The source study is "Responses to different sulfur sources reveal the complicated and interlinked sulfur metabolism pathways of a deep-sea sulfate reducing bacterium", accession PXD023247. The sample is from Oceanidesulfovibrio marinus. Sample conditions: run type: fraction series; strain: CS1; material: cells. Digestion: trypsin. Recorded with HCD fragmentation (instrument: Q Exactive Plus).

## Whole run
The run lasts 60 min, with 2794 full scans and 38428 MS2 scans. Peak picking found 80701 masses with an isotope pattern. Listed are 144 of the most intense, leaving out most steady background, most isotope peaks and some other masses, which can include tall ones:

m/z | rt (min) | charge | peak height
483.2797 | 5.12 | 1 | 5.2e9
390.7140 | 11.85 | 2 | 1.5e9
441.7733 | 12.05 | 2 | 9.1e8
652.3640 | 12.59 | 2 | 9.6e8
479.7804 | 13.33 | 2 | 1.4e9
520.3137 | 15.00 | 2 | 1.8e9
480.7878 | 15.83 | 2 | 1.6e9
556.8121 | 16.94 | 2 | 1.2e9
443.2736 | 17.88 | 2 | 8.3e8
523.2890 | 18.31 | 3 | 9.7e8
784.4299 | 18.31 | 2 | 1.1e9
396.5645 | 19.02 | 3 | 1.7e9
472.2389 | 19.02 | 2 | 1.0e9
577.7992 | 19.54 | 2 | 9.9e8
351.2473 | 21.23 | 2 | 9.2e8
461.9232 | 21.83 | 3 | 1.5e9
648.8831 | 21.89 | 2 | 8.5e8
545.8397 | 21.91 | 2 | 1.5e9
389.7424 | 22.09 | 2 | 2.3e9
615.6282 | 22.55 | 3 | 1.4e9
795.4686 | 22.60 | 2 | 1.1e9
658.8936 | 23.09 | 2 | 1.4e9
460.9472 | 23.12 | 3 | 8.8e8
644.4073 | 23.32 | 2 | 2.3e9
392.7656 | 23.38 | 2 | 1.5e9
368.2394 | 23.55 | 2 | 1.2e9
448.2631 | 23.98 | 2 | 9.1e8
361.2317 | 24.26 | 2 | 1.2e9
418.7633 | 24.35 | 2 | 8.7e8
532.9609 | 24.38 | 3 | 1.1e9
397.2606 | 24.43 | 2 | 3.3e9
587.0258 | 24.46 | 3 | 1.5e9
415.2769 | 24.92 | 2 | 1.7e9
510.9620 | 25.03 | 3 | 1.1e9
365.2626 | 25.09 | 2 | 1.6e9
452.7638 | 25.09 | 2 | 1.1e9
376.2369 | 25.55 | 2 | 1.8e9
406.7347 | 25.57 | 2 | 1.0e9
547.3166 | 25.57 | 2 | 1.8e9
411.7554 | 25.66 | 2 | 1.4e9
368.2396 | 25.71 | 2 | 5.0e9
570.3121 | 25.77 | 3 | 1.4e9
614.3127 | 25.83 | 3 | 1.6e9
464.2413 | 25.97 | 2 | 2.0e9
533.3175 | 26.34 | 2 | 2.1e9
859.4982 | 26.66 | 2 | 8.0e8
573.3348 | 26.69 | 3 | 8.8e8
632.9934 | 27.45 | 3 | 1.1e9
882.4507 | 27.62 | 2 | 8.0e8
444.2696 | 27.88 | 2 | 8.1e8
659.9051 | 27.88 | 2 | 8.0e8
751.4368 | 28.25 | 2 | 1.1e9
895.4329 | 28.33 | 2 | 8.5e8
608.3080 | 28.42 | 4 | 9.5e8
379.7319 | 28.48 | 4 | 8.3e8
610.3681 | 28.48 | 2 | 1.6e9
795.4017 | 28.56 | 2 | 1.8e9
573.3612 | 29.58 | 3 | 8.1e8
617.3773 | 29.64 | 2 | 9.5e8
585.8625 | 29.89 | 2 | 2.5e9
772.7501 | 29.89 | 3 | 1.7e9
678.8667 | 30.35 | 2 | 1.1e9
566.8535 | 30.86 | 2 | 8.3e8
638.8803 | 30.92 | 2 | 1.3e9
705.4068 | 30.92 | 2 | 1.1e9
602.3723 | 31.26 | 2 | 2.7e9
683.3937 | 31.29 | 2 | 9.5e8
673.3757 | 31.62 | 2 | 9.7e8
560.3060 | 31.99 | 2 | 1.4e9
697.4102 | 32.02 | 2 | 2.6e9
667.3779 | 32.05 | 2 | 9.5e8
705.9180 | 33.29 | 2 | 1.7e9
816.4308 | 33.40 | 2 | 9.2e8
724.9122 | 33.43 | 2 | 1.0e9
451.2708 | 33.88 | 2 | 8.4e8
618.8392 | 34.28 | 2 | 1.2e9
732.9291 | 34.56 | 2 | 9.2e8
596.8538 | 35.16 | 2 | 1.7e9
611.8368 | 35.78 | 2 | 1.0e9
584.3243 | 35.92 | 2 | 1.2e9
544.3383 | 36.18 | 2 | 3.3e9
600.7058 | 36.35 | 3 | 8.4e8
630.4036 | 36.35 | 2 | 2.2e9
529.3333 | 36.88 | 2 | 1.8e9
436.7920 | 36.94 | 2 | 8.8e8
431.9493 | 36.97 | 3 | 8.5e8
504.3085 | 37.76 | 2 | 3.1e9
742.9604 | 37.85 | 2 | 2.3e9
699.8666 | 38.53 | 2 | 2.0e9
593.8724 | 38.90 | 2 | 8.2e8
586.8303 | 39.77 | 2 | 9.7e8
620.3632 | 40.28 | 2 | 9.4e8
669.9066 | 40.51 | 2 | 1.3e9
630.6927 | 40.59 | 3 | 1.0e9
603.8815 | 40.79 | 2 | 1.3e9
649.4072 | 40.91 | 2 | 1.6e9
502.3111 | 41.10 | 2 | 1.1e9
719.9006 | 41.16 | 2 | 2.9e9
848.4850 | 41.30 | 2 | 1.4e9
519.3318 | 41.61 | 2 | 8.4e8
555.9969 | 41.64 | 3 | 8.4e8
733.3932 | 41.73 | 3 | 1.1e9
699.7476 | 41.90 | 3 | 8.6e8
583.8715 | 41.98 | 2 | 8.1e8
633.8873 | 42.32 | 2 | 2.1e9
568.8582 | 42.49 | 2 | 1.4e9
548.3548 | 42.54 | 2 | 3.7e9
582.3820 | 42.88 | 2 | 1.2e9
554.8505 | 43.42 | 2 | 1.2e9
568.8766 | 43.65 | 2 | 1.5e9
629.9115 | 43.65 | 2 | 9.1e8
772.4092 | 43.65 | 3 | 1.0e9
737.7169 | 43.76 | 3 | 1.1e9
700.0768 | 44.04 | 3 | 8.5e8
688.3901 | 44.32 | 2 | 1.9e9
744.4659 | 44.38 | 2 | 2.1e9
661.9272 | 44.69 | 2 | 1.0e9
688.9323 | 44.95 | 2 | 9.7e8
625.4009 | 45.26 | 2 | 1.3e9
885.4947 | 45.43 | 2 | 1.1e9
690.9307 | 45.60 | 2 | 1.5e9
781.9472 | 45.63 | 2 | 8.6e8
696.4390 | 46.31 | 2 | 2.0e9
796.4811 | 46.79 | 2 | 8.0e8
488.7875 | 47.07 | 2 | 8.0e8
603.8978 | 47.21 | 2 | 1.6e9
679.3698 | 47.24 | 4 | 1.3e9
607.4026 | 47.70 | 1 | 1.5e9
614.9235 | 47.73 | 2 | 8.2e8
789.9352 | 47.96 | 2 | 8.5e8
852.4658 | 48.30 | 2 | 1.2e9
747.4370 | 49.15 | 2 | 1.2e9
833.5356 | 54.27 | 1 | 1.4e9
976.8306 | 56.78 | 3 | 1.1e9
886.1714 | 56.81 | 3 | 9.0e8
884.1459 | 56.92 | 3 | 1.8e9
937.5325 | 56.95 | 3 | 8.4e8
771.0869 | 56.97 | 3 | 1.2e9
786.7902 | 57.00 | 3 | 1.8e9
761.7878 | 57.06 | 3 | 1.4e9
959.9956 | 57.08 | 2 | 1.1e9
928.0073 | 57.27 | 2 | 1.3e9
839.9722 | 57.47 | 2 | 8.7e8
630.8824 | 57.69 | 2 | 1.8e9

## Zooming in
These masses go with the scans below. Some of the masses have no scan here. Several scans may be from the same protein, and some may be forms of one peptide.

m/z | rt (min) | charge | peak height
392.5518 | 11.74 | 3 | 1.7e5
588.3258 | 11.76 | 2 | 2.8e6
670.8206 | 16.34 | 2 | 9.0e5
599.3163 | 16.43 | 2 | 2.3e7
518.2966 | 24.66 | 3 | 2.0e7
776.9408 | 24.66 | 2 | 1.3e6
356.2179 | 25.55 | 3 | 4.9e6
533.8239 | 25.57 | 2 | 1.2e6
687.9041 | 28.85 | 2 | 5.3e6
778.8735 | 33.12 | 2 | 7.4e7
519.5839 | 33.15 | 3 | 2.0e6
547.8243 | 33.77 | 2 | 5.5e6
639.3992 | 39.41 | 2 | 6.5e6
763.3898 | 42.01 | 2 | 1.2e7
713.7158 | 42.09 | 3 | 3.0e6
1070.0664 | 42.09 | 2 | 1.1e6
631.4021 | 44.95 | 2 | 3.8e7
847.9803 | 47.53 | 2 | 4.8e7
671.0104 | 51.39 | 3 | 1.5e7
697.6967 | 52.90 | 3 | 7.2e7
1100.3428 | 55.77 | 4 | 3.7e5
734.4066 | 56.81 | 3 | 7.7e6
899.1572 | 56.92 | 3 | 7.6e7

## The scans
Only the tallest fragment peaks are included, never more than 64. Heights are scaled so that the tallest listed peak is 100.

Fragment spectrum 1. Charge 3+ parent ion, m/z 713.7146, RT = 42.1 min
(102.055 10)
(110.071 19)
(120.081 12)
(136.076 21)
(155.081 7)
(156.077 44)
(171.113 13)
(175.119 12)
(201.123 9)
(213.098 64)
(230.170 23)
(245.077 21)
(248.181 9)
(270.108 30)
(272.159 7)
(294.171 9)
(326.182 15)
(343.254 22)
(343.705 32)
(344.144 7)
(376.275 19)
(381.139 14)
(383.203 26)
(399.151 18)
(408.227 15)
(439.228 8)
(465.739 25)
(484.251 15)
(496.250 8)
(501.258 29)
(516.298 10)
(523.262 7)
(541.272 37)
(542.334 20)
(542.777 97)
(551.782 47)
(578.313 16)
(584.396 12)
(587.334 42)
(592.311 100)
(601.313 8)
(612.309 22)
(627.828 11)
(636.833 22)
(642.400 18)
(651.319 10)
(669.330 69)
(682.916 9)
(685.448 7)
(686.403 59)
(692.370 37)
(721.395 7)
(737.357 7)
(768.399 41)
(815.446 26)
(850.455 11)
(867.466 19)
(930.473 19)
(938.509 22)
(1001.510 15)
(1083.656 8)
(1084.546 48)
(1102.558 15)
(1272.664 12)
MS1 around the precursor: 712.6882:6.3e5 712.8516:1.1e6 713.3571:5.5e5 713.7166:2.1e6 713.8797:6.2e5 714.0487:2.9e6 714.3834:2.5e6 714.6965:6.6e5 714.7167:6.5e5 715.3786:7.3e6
Match: [TMT6plex]-TGQAVEDATVAVVGAGTGLGH - 0.99
Assigned peaks:
| m/z | ion |
|---|---|
| 102.055 | Imm-E |
| 110.071 | Imm-H |
| 156.077 | y1+ |
| 171.113 | AV internal |
| 201.123 | TV internal |
| 213.098 | y2+ |
| 230.170 | intact tag |
| 245.077 | ED internal |
| 272.159 | ATV internal |
| 326.182 | y3+ |
| 344.144 | VED internal |
| 383.203 | y4+ |
| 484.251 | y5+ |
| 516.298 | b3+ |
| 523.262 | y6-H2O+ |
| 541.272 | y6+ |
| 587.334 | b4+ |
| 612.309 | y7+ |
| 651.319 | y8-H2O+ |
| 669.330 | y8+ |
| 686.403 | b5+ |
| 768.399 | y9+ |
| 815.446 | b6+ |
| 867.466 | y10+ |
| 930.473 | b7+ |
| 938.509 | y11+ |
| 1001.510 | b8+ |
| 1084.546 | b9-H2O+ |
| 1102.558 | b9+ |
| 1272.664 | b11+ |

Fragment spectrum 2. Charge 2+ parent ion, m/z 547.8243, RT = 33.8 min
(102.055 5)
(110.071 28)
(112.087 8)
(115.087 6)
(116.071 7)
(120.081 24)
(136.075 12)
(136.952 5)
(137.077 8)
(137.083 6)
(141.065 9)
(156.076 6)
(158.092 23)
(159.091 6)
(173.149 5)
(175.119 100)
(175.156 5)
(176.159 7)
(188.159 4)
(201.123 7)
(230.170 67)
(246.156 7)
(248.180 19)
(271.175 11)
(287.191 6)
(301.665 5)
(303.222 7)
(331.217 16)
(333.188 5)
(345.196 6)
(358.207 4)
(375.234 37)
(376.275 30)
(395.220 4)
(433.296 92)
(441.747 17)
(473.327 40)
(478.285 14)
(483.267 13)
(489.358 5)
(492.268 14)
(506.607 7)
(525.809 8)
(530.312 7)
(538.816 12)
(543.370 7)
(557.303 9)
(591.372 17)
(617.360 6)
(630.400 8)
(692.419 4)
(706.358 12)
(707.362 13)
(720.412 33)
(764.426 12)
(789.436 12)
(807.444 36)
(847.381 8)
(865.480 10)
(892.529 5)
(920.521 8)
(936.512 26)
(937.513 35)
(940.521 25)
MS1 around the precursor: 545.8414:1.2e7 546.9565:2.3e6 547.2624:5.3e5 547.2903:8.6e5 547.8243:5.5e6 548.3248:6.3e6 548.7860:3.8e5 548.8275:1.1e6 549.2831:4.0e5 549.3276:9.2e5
Match: [TMT6plex]-TFIESIR - 0.99
Assigned peaks:
| m/z | ion |
|---|---|
| 102.055 | Imm-E |
| 112.087 | Imm-R-NH3 |
| 120.081 | Imm-F |
| 158.092 | y1-NH3+ |
| 175.119 | y1+ |
| 230.170 | intact tag |
| 271.175 | y2-NH3+ |
| 303.222 | a1+ |
| 331.217 | b1+ |
| 358.207 | y3-NH3+ |
| 375.234 | y3+ |
| 478.285 | b2+ |
| 538.816 | precursor-H2O++ |
| 591.372 | b3+ |
| 617.360 | y5+ |
| 692.419 | a4+ |
| 720.412 | b4+ |
| 764.426 | y6+ |
| 789.436 | b5-H2O+ |
| 807.444 | b5+ |
| 892.529 | a6+ |
| 920.521 | b6+ |

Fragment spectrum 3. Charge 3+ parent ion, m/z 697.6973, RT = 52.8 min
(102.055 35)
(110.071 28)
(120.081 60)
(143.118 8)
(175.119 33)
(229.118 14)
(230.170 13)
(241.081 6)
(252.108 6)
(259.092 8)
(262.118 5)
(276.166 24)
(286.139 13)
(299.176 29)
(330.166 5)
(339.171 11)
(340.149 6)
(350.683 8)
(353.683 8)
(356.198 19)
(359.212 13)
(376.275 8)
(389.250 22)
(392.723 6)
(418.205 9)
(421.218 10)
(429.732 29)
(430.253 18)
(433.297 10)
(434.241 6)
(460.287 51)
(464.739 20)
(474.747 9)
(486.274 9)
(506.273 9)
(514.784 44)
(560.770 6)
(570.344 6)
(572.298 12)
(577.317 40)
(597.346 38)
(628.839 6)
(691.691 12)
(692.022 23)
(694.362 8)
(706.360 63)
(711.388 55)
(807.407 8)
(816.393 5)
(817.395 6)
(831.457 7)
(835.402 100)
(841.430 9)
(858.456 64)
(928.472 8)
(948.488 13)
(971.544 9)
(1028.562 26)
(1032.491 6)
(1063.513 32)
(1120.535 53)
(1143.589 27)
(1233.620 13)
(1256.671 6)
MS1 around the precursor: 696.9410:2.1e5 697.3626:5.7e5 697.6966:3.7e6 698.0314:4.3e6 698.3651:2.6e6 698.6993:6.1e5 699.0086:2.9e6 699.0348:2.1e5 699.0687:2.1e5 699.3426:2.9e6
Match: [TMT6plex]-EAFEELDGLFNHAITR - 0.99
Assigned peaks:
| m/z | ion |
|---|---|
| 102.055 | Imm-E |
| 110.071 | Imm-H |
| 120.081 | Imm-F |
| 175.119 | y1+ |
| 229.118 | LD internal |
| 230.170 | intact tag |
| 241.081 | EE-H2O internal |
| 252.108 | NH internal |
| 259.092 | EE internal |
| 262.118 | FN internal |
| 276.166 | y2+ |
| 286.139 | LDG internal |
| 299.176 | y5++ |
| 356.198 | y6++ |
| 359.212 | b1+ |
| 389.250 | y3+ |
| 421.218 | y7-NH3++ |
| 429.732 | y7++ |
| 430.253 | b2+ |
| 460.287 | y4+ |
| 486.274 | y8++ |
| 506.273 | y9-NH3++ |
| 514.784 | y9++ |
| 572.298 | y10++ |
| 577.317 | b3+ |
| 597.346 | y5+ |
| 628.839 | y11++ |
| 691.691 | precursor-H2O+++ |
| 692.022 | precursor-NH3+++ |
| 694.362 | y6-NH3+ |
| 706.360 | b4+ |
| 711.388 | y6+ |
| 807.407 | a5+ |
| 816.393 | b12++ |
| 817.395 | b5-H2O+ |
| 835.402 | b5+ |
| 841.430 | y7-NH3+ |
| 858.456 | y7+ |
| 948.488 | b6+ |
| 971.544 | y8+ |
| 1028.562 | y9+ |
| 1063.513 | b7+ |
| 1120.535 | b8+ |
| 1143.589 | y10+ |
| 1233.620 | b9+ |
| 1256.671 | y11+ |

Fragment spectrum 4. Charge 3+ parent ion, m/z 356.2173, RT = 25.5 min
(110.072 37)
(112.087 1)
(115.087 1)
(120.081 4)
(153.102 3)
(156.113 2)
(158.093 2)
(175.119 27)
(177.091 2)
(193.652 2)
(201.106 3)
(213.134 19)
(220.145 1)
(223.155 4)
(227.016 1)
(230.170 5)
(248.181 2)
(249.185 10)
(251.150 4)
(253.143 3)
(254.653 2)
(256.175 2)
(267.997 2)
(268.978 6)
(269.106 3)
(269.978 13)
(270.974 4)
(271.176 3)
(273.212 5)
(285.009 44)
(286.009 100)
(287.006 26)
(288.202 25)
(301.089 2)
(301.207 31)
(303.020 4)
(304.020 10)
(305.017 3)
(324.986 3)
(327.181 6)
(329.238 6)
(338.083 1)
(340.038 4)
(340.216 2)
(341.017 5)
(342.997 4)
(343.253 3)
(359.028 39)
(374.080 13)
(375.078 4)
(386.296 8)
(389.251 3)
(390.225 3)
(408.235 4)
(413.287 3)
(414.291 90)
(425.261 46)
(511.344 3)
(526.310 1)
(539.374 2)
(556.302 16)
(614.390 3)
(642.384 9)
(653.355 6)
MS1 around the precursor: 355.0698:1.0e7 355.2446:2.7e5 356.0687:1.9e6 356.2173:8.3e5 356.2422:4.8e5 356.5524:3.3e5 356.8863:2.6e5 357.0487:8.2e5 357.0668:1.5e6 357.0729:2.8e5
Match: [TMT6plex]-ALPMHIR - 0.99
Assigned peaks:
| m/z | ion |
|---|---|
| 110.072 | Imm-H |
| 112.087 | Imm-R-NH3 |
| 158.093 | y1-NH3+ |
| 175.119 | y1+ |
| 213.134 | y3++ |
| 223.155 | HI-CO internal |
| 230.170 | intact tag |
| 251.150 | HI internal |
| 269.106 | MH internal |
| 271.176 | y2-NH3+ |
| 273.212 | a1+ |
| 288.202 | y2+ |
| 301.207 | b1+ |
| 327.181 | y5++ |
| 386.296 | a2+ |
| 390.225 | b5++ |
| 408.235 | y3-NH3+ |
| 414.291 | b2+ |
| 425.261 | y3+ |
| 511.344 | b3+ |
| 556.302 | y4+ |
| 614.390 | a4+ |
| 642.384 | b4+ |
| 653.355 | y5+ |

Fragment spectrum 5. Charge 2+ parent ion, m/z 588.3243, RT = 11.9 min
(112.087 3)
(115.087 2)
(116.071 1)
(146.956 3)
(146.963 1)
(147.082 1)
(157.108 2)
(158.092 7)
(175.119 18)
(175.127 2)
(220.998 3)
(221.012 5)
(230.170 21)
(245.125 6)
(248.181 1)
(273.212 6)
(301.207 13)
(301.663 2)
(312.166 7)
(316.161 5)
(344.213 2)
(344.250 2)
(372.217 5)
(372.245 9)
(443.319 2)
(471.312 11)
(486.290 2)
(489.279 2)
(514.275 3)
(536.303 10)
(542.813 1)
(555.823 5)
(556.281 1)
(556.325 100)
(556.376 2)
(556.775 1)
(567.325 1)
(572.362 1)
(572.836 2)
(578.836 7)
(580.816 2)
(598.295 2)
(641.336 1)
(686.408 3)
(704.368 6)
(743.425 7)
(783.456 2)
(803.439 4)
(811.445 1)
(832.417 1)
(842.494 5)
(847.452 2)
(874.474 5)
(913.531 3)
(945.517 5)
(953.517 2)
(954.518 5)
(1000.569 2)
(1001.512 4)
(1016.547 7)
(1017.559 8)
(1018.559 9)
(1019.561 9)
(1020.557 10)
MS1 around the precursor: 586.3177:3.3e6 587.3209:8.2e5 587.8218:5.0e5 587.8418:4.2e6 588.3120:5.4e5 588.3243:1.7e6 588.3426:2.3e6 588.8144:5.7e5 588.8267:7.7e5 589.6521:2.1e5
Match: [TMT6plex]-AAVTM[Oxidation]GAPGR - 0.99
Assigned peaks:
| m/z | ion |
|---|---|
| 112.087 | Imm-R-NH3 |
| 157.108 | y1-H2O+ |
| 158.092 | y1-NH3+ |
| 175.119 | y1+ |
| 230.170 | intact tag |
| 273.212 | a1+ |
| 301.207 | b1+ |
| 312.166 | y3-NH3+ |
| 344.250 | a2+ |
| 372.245 | b2+ |
| 443.319 | a3+ |
| 471.312 | b3+ |
| 556.325 | precursor-CH4SO++ |
| 572.362 | b4+ |
| 641.336 | y7-CH4SO+ |
| 783.456 | b7-CH4SO+ |
| 811.445 | y9-CH4SO+ |
| 847.452 | b7+ |

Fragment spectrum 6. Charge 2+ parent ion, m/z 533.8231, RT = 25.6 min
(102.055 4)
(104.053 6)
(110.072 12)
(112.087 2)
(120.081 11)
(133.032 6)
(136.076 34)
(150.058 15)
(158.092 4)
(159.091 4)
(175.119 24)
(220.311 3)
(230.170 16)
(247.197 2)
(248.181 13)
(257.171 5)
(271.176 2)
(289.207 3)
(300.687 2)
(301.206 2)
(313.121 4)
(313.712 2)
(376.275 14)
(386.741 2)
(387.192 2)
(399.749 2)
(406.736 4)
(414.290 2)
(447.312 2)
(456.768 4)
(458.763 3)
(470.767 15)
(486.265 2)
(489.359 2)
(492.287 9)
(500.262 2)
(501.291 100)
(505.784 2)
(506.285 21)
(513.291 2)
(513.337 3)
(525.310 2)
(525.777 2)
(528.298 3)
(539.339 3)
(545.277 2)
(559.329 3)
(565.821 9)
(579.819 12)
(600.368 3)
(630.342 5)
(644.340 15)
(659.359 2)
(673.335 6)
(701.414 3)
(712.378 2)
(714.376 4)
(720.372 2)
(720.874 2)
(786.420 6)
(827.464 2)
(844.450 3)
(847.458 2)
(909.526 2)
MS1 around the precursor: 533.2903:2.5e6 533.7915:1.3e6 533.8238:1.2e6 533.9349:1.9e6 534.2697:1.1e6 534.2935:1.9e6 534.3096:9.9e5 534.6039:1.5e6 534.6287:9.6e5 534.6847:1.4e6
Same neutral mass as scan 4, in a different charge state and at about the same time. The peaks in common include scan 4's b1+, b2+ and y1+.
Match: [TMT6plex]-ALPMHIR - 0.85
Assigned peaks:
| m/z | ion |
|---|---|
| 104.053 | Imm-M |
| 110.072 | Imm-H |
| 112.087 | Imm-R-NH3 |
| 158.092 | y1-NH3+ |
| 175.119 | y1+ |
| 230.170 | intact tag |
| 271.176 | y2-NH3+ |
| 301.206 | b1+ |
| 414.290 | b2+ |
| 525.310 | precursor-NH3++ |

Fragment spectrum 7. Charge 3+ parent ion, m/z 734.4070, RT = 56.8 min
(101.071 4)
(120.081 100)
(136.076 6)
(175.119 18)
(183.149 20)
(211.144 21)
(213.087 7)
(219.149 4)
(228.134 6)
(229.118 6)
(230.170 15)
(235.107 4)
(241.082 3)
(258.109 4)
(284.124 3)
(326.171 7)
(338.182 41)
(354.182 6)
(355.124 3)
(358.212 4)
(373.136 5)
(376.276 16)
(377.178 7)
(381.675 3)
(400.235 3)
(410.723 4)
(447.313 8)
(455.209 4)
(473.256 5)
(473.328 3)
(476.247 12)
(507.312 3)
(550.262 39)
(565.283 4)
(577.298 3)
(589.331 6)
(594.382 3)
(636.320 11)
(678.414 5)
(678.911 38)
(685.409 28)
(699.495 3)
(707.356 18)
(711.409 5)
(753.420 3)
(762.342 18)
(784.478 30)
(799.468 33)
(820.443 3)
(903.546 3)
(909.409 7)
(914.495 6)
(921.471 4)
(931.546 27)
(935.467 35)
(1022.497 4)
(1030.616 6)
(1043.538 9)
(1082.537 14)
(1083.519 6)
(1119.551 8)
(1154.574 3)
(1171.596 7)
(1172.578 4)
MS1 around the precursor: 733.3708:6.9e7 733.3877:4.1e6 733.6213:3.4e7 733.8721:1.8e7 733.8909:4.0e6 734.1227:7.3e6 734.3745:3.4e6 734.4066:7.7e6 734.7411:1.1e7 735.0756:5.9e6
Match: [TMT6plex]-LGLGDVFVQEDPLIVSDR - 0.99
Assigned peaks:
| m/z | ion |
|---|---|
| 101.071 | Imm-Q |
| 120.081 | Imm-F |
| 175.119 | y1+ |
| 183.149 | PL-CO internal |
| 211.144 | PL internal |
| 213.087 | DP internal |
| 228.134 | VQ internal |
| 230.170 | intact tag |
| 258.109 | QE internal |
| 326.171 | DPL internal |
| 355.124 | QED-H2O internal |
| 373.136 | QED internal |
| 377.178 | y3+ |
| 400.235 | y7++ |
| 476.247 | y4+ |
| 577.298 | y10-H2O++ |
| 589.331 | y5+ |
| 685.409 | b5+ |
| 784.478 | b6+ |
| 799.468 | y7+ |
| 903.546 | a7+ |
| 914.495 | y8+ |
| 921.471 | y17-NH3++ |
| 931.546 | b7+ |
| 1030.616 | b8+ |
| 1043.538 | y9+ |
| 1154.574 | y10-NH3+ |
| 1171.596 | y10+ |
Further peaks fit a co-eluting peptide: [TMT6plex]-DQYALDFPLFPDPDYR (3+, m/z 734.36): y2+ 338.182, b2+ 473.256, y4+ 550.262, b3+ 636.320, b4+ 707.356, y6+ 762.342, b5+ 820.443, y7+ 909.409, b6+ 935.467, y8+ 1022.497, b7+ 1082.537, y9+ 1119.551

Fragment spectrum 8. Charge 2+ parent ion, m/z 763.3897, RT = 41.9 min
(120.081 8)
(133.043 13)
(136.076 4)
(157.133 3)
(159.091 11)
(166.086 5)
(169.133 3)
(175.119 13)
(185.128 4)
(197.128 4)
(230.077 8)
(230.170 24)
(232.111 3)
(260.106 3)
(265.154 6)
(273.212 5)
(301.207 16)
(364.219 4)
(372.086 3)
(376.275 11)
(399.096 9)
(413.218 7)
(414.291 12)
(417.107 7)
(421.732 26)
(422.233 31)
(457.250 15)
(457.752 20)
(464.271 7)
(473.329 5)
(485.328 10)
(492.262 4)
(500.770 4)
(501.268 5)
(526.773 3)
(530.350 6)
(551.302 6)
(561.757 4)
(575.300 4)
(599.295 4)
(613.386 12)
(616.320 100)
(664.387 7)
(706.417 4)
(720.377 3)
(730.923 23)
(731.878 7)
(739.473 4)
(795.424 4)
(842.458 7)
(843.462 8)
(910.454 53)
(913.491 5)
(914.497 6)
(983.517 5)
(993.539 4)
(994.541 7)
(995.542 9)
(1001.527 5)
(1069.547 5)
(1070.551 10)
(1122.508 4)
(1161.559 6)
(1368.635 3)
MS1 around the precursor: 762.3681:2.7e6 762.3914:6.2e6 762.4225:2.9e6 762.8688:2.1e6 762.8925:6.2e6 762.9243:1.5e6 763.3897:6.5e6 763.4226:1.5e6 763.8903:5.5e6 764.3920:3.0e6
Match: [TMT6plex]-AYSLMDPSWAR - 0.99
Assigned peaks:
| m/z | ion |
|---|---|
| 136.076 | Imm-Y |
| 159.091 | Imm-W |
| 175.119 | y1+ |
| 230.170 | intact tag |
| 273.212 | a1+ |
| 301.207 | b1+ |
| 464.271 | b2+ |
| 551.302 | b3+ |
| 599.295 | y5-NH3+ |
| 616.320 | y5+ |
| 664.387 | b4+ |
| 795.424 | b5+ |
| 910.454 | b6+ |

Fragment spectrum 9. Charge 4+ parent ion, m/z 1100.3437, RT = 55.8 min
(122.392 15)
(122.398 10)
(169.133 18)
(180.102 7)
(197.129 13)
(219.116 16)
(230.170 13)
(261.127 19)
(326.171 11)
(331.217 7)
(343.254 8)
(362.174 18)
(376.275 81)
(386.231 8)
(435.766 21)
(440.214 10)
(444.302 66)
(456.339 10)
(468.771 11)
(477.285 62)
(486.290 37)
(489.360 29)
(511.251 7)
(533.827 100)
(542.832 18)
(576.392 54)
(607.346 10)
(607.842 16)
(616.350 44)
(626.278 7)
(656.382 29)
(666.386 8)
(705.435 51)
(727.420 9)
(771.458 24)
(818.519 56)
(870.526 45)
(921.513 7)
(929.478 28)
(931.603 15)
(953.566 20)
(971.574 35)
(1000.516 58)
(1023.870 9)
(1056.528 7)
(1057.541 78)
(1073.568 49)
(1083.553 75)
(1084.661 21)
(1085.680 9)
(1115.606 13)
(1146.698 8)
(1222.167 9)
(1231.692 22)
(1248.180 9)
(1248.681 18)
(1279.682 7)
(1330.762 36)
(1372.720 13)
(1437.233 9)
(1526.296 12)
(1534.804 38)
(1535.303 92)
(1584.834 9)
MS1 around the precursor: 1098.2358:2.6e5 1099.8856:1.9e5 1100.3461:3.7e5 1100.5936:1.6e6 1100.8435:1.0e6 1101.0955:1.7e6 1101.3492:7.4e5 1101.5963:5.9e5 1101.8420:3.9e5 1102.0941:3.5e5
Match: [TMT6plex]-ILSNNVTLM[Oxidation]VPVENADNVGLRPLC[Carbamidomethyl]SGNEGSAIIESLK[TMT6plex] - 0.99
Assigned peaks:
| m/z | ion |
|---|---|
| 230.170 | intact tag |
| 326.171 | PVE internal |
| 343.254 | b1+ |
| 362.174 | TLM[Oxidation] internal |
| 376.275 | y1+ |
| 440.214 | PVEN internal |
| 456.339 | b2+ |
| 489.360 | y2+ |
| 511.251 | PVENA internal |
| 576.392 | y3+ |
| 626.278 | PVENAD internal |
| 705.435 | y4+ |
| 771.458 | b5+ |
| 818.519 | y5+ |
| 870.526 | b6+ |
| 931.603 | y6+ |
| 953.566 | b7-H2O+ |
| 971.574 | b7+ |
| 1084.661 | b8+ |
| 1115.606 | y19++ |
| 1146.698 | y9+ |
| 1222.167 | y21++ |
| 1231.692 | b9+ |
| 1248.180 | b21++ |
| 1248.681 | b21++ M+1 |
| 1279.682 | y22++ |
| 1330.762 | b10+ |
| 1526.296 | y27-NH3++ |
| 1534.804 | y27++ |
| 1535.303 | y27++ M+1 |

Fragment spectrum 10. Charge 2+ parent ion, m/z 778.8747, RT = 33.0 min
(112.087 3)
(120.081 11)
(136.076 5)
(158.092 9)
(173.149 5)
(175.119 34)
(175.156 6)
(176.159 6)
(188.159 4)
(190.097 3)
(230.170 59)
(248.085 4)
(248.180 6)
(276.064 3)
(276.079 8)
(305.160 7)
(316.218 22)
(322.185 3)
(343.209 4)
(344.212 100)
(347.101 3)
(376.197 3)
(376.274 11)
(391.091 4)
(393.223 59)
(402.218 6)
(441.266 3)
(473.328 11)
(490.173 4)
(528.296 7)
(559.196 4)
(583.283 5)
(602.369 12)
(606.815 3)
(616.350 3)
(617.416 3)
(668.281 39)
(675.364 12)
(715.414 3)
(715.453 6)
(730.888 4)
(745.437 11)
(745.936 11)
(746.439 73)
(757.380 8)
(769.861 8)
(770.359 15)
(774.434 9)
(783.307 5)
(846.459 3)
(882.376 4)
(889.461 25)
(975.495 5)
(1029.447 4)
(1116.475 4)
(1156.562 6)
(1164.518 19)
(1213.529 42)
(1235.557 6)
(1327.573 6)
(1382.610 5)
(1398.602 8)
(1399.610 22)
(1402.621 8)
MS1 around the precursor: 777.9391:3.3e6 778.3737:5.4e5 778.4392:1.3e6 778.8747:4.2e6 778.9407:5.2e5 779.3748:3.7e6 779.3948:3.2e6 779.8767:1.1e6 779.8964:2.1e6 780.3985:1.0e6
Match: [TMT6plex]-NPSFVDC[Carbamidomethyl]DAFR - 0.99
Assigned peaks:
| m/z | ion |
|---|---|
| 112.087 | Imm-R-NH3 |
| 120.081 | Imm-F |
| 158.092 | y1-NH3+ |
| 175.119 | y1+ |
| 230.170 | intact tag |
| 276.064 | DC[Carbamidomethyl] internal |
| 305.160 | y2-NH3+ |
| 316.218 | a1+ |
| 322.185 | y2+ |
| 344.212 | b1+ |
| 347.101 | C[Carbamidomethyl]DA internal |
| 376.197 | y3-NH3+ |
| 391.091 | DC[Carbamidomethyl]D internal |
| 393.223 | y3+ |
| 441.266 | b2+ |
| 528.296 | b3+ |
| 668.281 | y5+ |
| 675.364 | b4+ |
| 746.439 | a5+ |
| 769.861 | precursor-H2O++ |
| 770.359 | precursor-NH3++ |
| 774.434 | b5+ |
| 783.307 | y6+ |
| 882.376 | y7+ |
| 889.461 | b6+ |
| 1029.447 | y8+ |
| 1116.475 | y9+ |
| 1164.518 | b8+ |
| 1213.529 | y10+ |
| 1235.557 | b9+ |

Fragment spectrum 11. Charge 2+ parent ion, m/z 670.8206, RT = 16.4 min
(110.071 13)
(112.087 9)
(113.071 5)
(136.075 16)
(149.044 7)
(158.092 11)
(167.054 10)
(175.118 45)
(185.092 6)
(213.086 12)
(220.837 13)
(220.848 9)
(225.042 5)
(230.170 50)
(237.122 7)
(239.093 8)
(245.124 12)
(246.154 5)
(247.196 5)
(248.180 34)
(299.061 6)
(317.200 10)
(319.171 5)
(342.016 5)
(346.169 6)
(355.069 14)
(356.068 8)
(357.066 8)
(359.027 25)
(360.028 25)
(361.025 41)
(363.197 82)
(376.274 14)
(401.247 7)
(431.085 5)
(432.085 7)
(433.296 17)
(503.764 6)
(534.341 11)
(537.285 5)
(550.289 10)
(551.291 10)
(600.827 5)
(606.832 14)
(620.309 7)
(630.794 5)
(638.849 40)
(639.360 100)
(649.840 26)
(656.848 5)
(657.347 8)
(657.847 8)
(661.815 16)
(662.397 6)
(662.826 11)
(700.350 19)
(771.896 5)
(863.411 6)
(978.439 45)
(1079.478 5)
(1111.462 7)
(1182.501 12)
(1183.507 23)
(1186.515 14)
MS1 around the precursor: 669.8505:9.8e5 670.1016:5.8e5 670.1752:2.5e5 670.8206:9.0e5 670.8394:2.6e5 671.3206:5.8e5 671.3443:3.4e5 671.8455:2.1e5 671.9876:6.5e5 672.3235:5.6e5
Match: [TMT6plex]-SGYYYDTSR - 0.99
Assigned peaks:
| m/z | ion |
|---|---|
| 112.087 | Imm-R-NH3 |
| 136.075 | Imm-Y |
| 158.092 | y1-NH3+ |
| 175.118 | y1+ |
| 230.170 | intact tag |
| 245.124 | y2-NH3+ |
| 317.200 | b1+ |
| 346.169 | y3-NH3+ |
| 363.197 | y3+ |
| 537.285 | b3+ |
| 661.815 | precursor-H2O++ |
| 700.350 | b4+ |
| 863.411 | b5+ |
| 978.439 | b6+ |
| 1079.478 | b7+ |

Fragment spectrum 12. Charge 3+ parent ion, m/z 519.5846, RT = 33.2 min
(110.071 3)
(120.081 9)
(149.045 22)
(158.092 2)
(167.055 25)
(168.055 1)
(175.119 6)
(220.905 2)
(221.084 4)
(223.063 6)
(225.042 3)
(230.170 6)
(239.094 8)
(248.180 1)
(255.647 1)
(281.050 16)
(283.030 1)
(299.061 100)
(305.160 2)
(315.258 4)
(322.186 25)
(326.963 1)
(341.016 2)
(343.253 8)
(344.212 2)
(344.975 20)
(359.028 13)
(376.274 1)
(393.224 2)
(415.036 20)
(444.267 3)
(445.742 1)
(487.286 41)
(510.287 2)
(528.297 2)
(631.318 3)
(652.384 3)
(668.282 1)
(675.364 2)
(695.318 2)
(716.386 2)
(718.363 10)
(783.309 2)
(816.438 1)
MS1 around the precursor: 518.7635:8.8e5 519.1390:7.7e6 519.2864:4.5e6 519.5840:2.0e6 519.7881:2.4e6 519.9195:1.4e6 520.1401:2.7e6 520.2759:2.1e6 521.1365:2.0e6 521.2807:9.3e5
The same neutral mass as scan 10, at another charge and at about the same time. Shared peaks include scan 10's b1+, b3+, b4+, y1+, y2+, y3+, y5+ and y6+.
Match: [TMT6plex]-NPSFVDC[Carbamidomethyl]DAFR - 0.90
Assigned peaks:
| m/z | ion |
|---|---|
| 120.081 | Imm-F |
| 158.092 | y1-NH3+ |
| 175.119 | y1+ |
| 230.170 | intact tag |
| 305.160 | y2-NH3+ |
| 322.186 | y2+ |
| 344.212 | b1+ |
| 393.224 | y3+ |
| 510.287 | b3-H2O+ |
| 528.297 | b3+ |
| 668.282 | y5+ |
| 675.364 | b4+ |
| 783.309 | y6+ |

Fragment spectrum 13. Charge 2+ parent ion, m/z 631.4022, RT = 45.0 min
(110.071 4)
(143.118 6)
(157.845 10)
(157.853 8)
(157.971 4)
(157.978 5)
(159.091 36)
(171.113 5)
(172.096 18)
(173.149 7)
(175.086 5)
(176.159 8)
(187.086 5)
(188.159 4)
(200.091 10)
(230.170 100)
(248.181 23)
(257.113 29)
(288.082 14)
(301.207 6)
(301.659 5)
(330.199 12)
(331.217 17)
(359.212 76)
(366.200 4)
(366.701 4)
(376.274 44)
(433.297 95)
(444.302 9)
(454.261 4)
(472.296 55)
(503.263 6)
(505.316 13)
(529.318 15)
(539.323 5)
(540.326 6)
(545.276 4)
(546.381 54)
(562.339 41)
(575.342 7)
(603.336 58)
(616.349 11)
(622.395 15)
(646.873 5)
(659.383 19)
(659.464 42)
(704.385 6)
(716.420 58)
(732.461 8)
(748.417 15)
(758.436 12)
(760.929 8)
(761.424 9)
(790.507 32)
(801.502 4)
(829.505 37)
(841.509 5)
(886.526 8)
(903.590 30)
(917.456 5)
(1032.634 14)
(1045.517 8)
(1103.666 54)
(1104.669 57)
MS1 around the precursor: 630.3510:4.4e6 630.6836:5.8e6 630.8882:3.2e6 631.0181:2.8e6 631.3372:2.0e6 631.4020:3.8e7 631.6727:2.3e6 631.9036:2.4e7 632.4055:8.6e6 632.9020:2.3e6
Match: [TMT6plex]-ELMLIGK[TMT6plex] - 0.99
Assigned peaks:
| m/z | ion |
|---|---|
| 143.118 | IG-CO internal |
| 171.113 | IG internal |
| 230.170 | intact tag |
| 331.217 | a1+ |
| 359.212 | b1+ |
| 376.274 | y1+ |
| 433.297 | y2+ |
| 444.302 | a2+ |
| 472.296 | b2+ |
| 546.381 | y3+ |
| 575.342 | a3+ |
| 603.336 | b3+ |
| 622.395 | precursor-H2O++ |
| 659.464 | y4+ |
| 716.420 | b4+ |
| 790.507 | y5+ |
| 829.505 | b5+ |
| 886.526 | b6+ |
| 903.590 | y6+ |

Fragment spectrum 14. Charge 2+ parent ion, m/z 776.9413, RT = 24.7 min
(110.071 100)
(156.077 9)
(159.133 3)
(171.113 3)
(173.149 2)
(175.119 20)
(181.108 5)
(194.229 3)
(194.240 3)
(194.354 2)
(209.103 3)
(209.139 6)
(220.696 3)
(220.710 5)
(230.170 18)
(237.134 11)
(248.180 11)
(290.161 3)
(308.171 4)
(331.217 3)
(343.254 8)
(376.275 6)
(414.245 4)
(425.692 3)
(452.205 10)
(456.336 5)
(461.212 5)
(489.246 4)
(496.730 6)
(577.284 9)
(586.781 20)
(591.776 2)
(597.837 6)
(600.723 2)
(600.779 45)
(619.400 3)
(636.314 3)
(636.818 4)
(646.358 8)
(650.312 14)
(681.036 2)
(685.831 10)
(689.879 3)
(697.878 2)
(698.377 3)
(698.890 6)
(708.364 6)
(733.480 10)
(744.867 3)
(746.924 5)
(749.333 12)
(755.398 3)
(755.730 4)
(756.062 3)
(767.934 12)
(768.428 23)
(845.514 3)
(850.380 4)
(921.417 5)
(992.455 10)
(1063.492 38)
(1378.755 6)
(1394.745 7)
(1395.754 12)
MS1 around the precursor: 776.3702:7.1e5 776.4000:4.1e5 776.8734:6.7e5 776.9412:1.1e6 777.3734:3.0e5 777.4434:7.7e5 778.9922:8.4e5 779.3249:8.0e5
Match: [TMT6plex]-EK[TMT6plex]ELSFGER - 0.85
Assigned peaks:
| m/z | ion |
|---|---|
| 175.119 | y1+ |
| 230.170 | intact tag |
| 331.217 | a1+ |
| 597.837 | y8++ |
| 689.879 | b8++ |
| 708.364 | y6+ |
| 767.934 | precursor-H2O++ |
| 768.428 | precursor-NH3++ |
| 845.514 | b3+ |
| 1378.755 | b8+ |

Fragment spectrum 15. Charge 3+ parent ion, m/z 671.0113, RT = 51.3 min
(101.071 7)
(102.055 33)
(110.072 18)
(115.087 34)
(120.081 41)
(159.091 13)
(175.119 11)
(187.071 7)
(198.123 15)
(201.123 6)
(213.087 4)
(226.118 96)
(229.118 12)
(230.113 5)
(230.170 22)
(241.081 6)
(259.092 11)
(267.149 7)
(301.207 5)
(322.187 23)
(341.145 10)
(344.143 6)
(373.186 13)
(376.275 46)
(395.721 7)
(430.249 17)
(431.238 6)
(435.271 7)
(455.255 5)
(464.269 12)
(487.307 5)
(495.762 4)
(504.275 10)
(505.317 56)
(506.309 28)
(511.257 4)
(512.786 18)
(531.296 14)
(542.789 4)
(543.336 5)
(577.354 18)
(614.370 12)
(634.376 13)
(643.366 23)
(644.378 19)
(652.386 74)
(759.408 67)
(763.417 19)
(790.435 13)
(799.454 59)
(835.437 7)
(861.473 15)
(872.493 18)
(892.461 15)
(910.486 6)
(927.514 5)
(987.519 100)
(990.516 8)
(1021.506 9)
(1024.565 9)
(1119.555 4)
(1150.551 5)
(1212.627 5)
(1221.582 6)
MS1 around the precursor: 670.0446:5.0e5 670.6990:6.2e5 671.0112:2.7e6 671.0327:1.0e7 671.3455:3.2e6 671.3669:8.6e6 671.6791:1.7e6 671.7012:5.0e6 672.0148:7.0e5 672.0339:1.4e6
Match: [TMT6plex]-SFIGEEEEAFHAFLR - 0.99
Assigned peaks:
| m/z | ion |
|---|---|
| 102.055 | Imm-E |
| 110.072 | Imm-H |
| 120.081 | Imm-F |
| 175.119 | y1+ |
| 230.170 | intact tag |
| 322.187 | y5++ |
| 395.721 | y6++ |
| 431.238 | y7++ |
| 435.271 | y3+ |
| 464.269 | b2+ |
| 495.762 | y8++ |
| 506.309 | y4+ |
| 577.354 | b3+ |
| 634.376 | b4+ |
| 643.366 | y5+ |
| 763.417 | b5+ |
| 790.435 | y6+ |
| 861.473 | y7+ |
| 892.461 | b6+ |
| 990.516 | y8+ |
| 1021.506 | b7+ |
| 1119.555 | y9+ |
| 1150.551 | b8+ |
| 1221.582 | b9+ |

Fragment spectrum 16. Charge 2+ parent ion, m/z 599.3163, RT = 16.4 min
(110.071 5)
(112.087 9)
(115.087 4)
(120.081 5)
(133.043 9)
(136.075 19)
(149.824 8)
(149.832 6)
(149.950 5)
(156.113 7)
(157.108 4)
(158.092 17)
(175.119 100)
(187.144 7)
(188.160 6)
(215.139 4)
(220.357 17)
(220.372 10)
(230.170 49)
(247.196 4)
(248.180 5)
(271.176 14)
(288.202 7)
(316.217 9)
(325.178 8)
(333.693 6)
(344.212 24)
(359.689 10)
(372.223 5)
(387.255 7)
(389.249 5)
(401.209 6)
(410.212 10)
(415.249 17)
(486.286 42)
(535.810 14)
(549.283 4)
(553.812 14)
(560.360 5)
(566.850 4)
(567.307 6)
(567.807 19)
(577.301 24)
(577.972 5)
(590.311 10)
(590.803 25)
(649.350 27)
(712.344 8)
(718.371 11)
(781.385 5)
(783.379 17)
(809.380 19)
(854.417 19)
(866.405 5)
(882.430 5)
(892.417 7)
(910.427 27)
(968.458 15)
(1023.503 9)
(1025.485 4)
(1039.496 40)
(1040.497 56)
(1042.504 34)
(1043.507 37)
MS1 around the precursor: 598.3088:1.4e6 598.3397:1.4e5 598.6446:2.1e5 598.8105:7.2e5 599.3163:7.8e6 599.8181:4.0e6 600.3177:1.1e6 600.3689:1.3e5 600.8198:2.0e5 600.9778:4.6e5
Match: [TMT6plex]-NAAYC[Carbamidomethyl]TIR - 0.99
Assigned peaks:
| m/z | ion |
|---|---|
| 112.087 | Imm-R-NH3 |
| 133.043 | Imm-C(cam) |
| 136.075 | Imm-Y |
| 157.108 | y1-H2O+ |
| 158.092 | y1-NH3+ |
| 175.119 | y1+ |
| 187.144 | TI-CO internal |
| 215.139 | TI internal |
| 230.170 | intact tag |
| 271.176 | y2-NH3+ |
| 288.202 | y2+ |
| 316.217 | a1+ |
| 344.212 | b1+ |
| 372.223 | y3-NH3+ |
| 387.255 | a2+ |
| 389.249 | y3+ |
| 415.249 | b2+ |
| 486.286 | b3+ |
| 549.283 | y4+ |
| 590.311 | precursor-H2O++ |
| 590.803 | precursor-NH3++ |
| 649.350 | b4+ |
| 712.344 | y5+ |
| 781.385 | a5+ |
| 783.379 | y6+ |
| 809.380 | b5+ |
| 854.417 | y7+ |
| 882.430 | a6+ |
| 892.417 | b6-H2O+ |
| 910.427 | b6+ |
| 1023.503 | b7+ |

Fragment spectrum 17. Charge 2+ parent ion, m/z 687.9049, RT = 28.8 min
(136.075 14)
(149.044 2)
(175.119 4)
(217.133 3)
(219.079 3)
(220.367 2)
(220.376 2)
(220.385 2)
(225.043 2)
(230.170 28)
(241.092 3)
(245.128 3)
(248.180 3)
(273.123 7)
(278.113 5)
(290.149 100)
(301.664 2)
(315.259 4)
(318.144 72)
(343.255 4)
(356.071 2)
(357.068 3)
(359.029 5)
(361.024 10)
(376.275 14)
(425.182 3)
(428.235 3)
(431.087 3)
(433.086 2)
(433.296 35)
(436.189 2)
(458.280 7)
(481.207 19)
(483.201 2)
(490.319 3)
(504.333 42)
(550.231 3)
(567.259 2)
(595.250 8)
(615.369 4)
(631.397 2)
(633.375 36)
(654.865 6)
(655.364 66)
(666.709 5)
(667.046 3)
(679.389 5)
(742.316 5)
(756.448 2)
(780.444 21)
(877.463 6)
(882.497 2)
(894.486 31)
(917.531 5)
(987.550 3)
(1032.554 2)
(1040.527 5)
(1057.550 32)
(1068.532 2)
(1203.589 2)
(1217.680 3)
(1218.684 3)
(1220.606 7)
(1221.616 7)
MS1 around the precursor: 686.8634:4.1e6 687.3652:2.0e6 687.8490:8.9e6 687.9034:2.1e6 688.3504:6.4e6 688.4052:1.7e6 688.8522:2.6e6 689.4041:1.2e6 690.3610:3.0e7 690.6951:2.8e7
Match: [TMT6plex]-IDALNENK[TMT6plex] - 0.90
Assigned peaks:
| m/z | ion |
|---|---|
| 230.170 | intact tag |
| 315.259 | a1+ |
| 343.255 | b1+ |
| 376.275 | y1+ |
| 458.280 | b2+ |
| 490.319 | y2+ |
| 679.389 | precursor-NH3++ |
| 756.448 | b5+ |
| 917.531 | y6+ |
| 1032.554 | y7+ |

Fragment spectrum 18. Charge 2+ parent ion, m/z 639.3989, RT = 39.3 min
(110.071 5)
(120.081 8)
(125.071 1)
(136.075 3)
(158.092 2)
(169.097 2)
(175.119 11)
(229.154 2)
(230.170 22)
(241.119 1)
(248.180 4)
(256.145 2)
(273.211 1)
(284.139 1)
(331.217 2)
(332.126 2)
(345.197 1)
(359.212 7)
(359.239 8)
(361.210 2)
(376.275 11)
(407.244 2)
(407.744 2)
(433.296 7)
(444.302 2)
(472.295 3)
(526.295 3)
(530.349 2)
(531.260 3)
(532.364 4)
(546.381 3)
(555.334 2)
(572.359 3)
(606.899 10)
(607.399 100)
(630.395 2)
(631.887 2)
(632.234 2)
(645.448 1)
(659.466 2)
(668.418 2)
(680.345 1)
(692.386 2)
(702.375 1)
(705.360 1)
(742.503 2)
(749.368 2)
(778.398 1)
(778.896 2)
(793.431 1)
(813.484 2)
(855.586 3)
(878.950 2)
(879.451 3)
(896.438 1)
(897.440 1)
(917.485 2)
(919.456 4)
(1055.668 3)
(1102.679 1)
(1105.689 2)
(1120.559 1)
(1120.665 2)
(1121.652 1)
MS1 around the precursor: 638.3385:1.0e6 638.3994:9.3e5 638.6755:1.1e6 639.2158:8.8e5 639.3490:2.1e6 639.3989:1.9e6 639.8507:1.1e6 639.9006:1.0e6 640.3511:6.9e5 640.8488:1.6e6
Against scan 13, the neutral mass is about 15.99 Da heavier. Shared peaks include that scan's b1+, b2+, y1+, y2+, y3+ and y4+.
Match: [TMT6plex]-ELM[Oxidation]LIGK[TMT6plex] - 0.90
Assigned peaks:
| m/z | ion |
|---|---|
| 230.170 | intact tag |
| 331.217 | a1+ |
| 359.212 | b1+ |
| 376.275 | y1+ |
| 433.296 | y2+ |
| 444.302 | a2+ |
| 472.295 | b2+ |
| 546.381 | y3+ |
| 555.334 | b3-CH4SO+ |
| 607.399 | precursor-CH4SO++ |
| 630.395 | precursor-H2O++ |
| 659.466 | y4+ |
| 668.418 | b4-CH4SO+ |
| 742.503 | y5-CH4SO+ |
| 855.586 | y6-CH4SO+ |

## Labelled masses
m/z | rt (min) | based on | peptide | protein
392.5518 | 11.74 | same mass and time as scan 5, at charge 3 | [TMT6plex]-AAVTM[Oxidation]GAPGR | Glucokinase (A0ABX6NLY6)
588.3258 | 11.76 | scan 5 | [TMT6plex]-AAVTM[Oxidation]GAPGR | Glucokinase (A0ABX6NLY6)
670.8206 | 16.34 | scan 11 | [TMT6plex]-SGYYYDTSR | asparagine synthase (glutamine-hydrolyzing) (A0ABX6NJZ8)
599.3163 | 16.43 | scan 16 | [TMT6plex]-NAAYC[Carbamidomethyl]TIR | asparagine synthase (glutamine-hydrolyzing) (A0ABX6NJZ8)
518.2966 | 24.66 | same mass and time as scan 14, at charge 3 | [TMT6plex]-EK[TMT6plex]ELSFGER | CarD family transcriptional regulator (A0ABX6NCC9)
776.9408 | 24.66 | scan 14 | [TMT6plex]-EK[TMT6plex]ELSFGER | CarD family transcriptional regulator (A0ABX6NCC9)
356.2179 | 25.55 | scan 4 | [TMT6plex]-ALPMHIR | LGB of Bos taurus, a contaminant
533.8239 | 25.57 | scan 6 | [TMT6plex]-ALPMHIR | LGB of Bos taurus, a contaminant
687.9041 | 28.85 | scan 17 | [TMT6plex]-IDALNENK[TMT6plex] | LGB of Bos taurus, a contaminant
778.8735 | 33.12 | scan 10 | [TMT6plex]-NPSFVDC[Carbamidomethyl]DAFR | Glucokinase (A0ABX6NLY6)
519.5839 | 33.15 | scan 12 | [TMT6plex]-NPSFVDC[Carbamidomethyl]DAFR | Glucokinase (A0ABX6NLY6)
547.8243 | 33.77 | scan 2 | [TMT6plex]-TFIESIR | asparagine synthase (glutamine-hydrolyzing) (A0ABX6NJZ8)
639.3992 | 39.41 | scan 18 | [TMT6plex]-ELM[Oxidation]LIGK[TMT6plex] | CarD family transcriptional regulator (A0ABX6NCC9)
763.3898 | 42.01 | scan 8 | [TMT6plex]-AYSLMDPSWAR | asparagine synthase (glutamine-hydrolyzing) (A0ABX6NJZ8)
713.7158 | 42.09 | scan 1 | [TMT6plex]-TGQAVEDATVAVVGAGTGLGH | Glucokinase (A0ABX6NLY6)
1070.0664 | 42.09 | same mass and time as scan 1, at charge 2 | [TMT6plex]-TGQAVEDATVAVVGAGTGLGH | Glucokinase (A0ABX6NLY6)
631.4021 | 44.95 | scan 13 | [TMT6plex]-ELMLIGK[TMT6plex] | CarD family transcriptional regulator (A0ABX6NCC9)
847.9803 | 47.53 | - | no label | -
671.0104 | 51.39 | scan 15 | [TMT6plex]-SFIGEEEEAFHAFLR | Glucokinase (A0ABX6NLY6)
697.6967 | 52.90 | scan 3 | [TMT6plex]-EAFEELDGLFNHAITR | asparagine synthase (glutamine-hydrolyzing) (A0ABX6NJZ8)
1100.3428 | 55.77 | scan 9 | [TMT6plex]-ILSNNVTLM[Oxidation]VPVENADNVGLRPLC[Carbamidomethyl]SGNEGSAIIESLK[TMT6plex] | CarD family transcriptional regulator (A0ABX6NCC9)
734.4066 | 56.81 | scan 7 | [TMT6plex]-LGLGDVFVQEDPLIVSDR | asparagine synthase (glutamine-hydrolyzing) (A0ABX6NJZ8)
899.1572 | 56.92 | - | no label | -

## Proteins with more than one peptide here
- Scans 1, 5, 10, 12 and 15: 4 peptides of Glucokinase (E8L03_18150, A0ABX6NLY6). These scans cover residues 126-156, 170-184 and 263-273 of its 316 residues.
- Scans 2, 3, 7, 8, 11 and 16: 6 peptides of asparagine synthase (glutamine-hydrolyzing) (E8L03_19605, A0ABX6NJZ8). These scans cover residues 14-22, 85-102, 136-142, 174-189, 277-284 and 434-444 of its 538 residues.
- Scans 4, 6 and 17: 2 peptides of Beta-lactoglobulin (LGB, P02754, Bos taurus), a common contaminant. These scans cover residues 100-107 and 158-164 of its 178 residues.
- Scans 9, 13, 14 and 18: 3 peptides of CarD family transcriptional regulator (E8L03_04595, A0ABX6NCC9). These scans cover residues 38-74 and 112-127 of its 170 residues.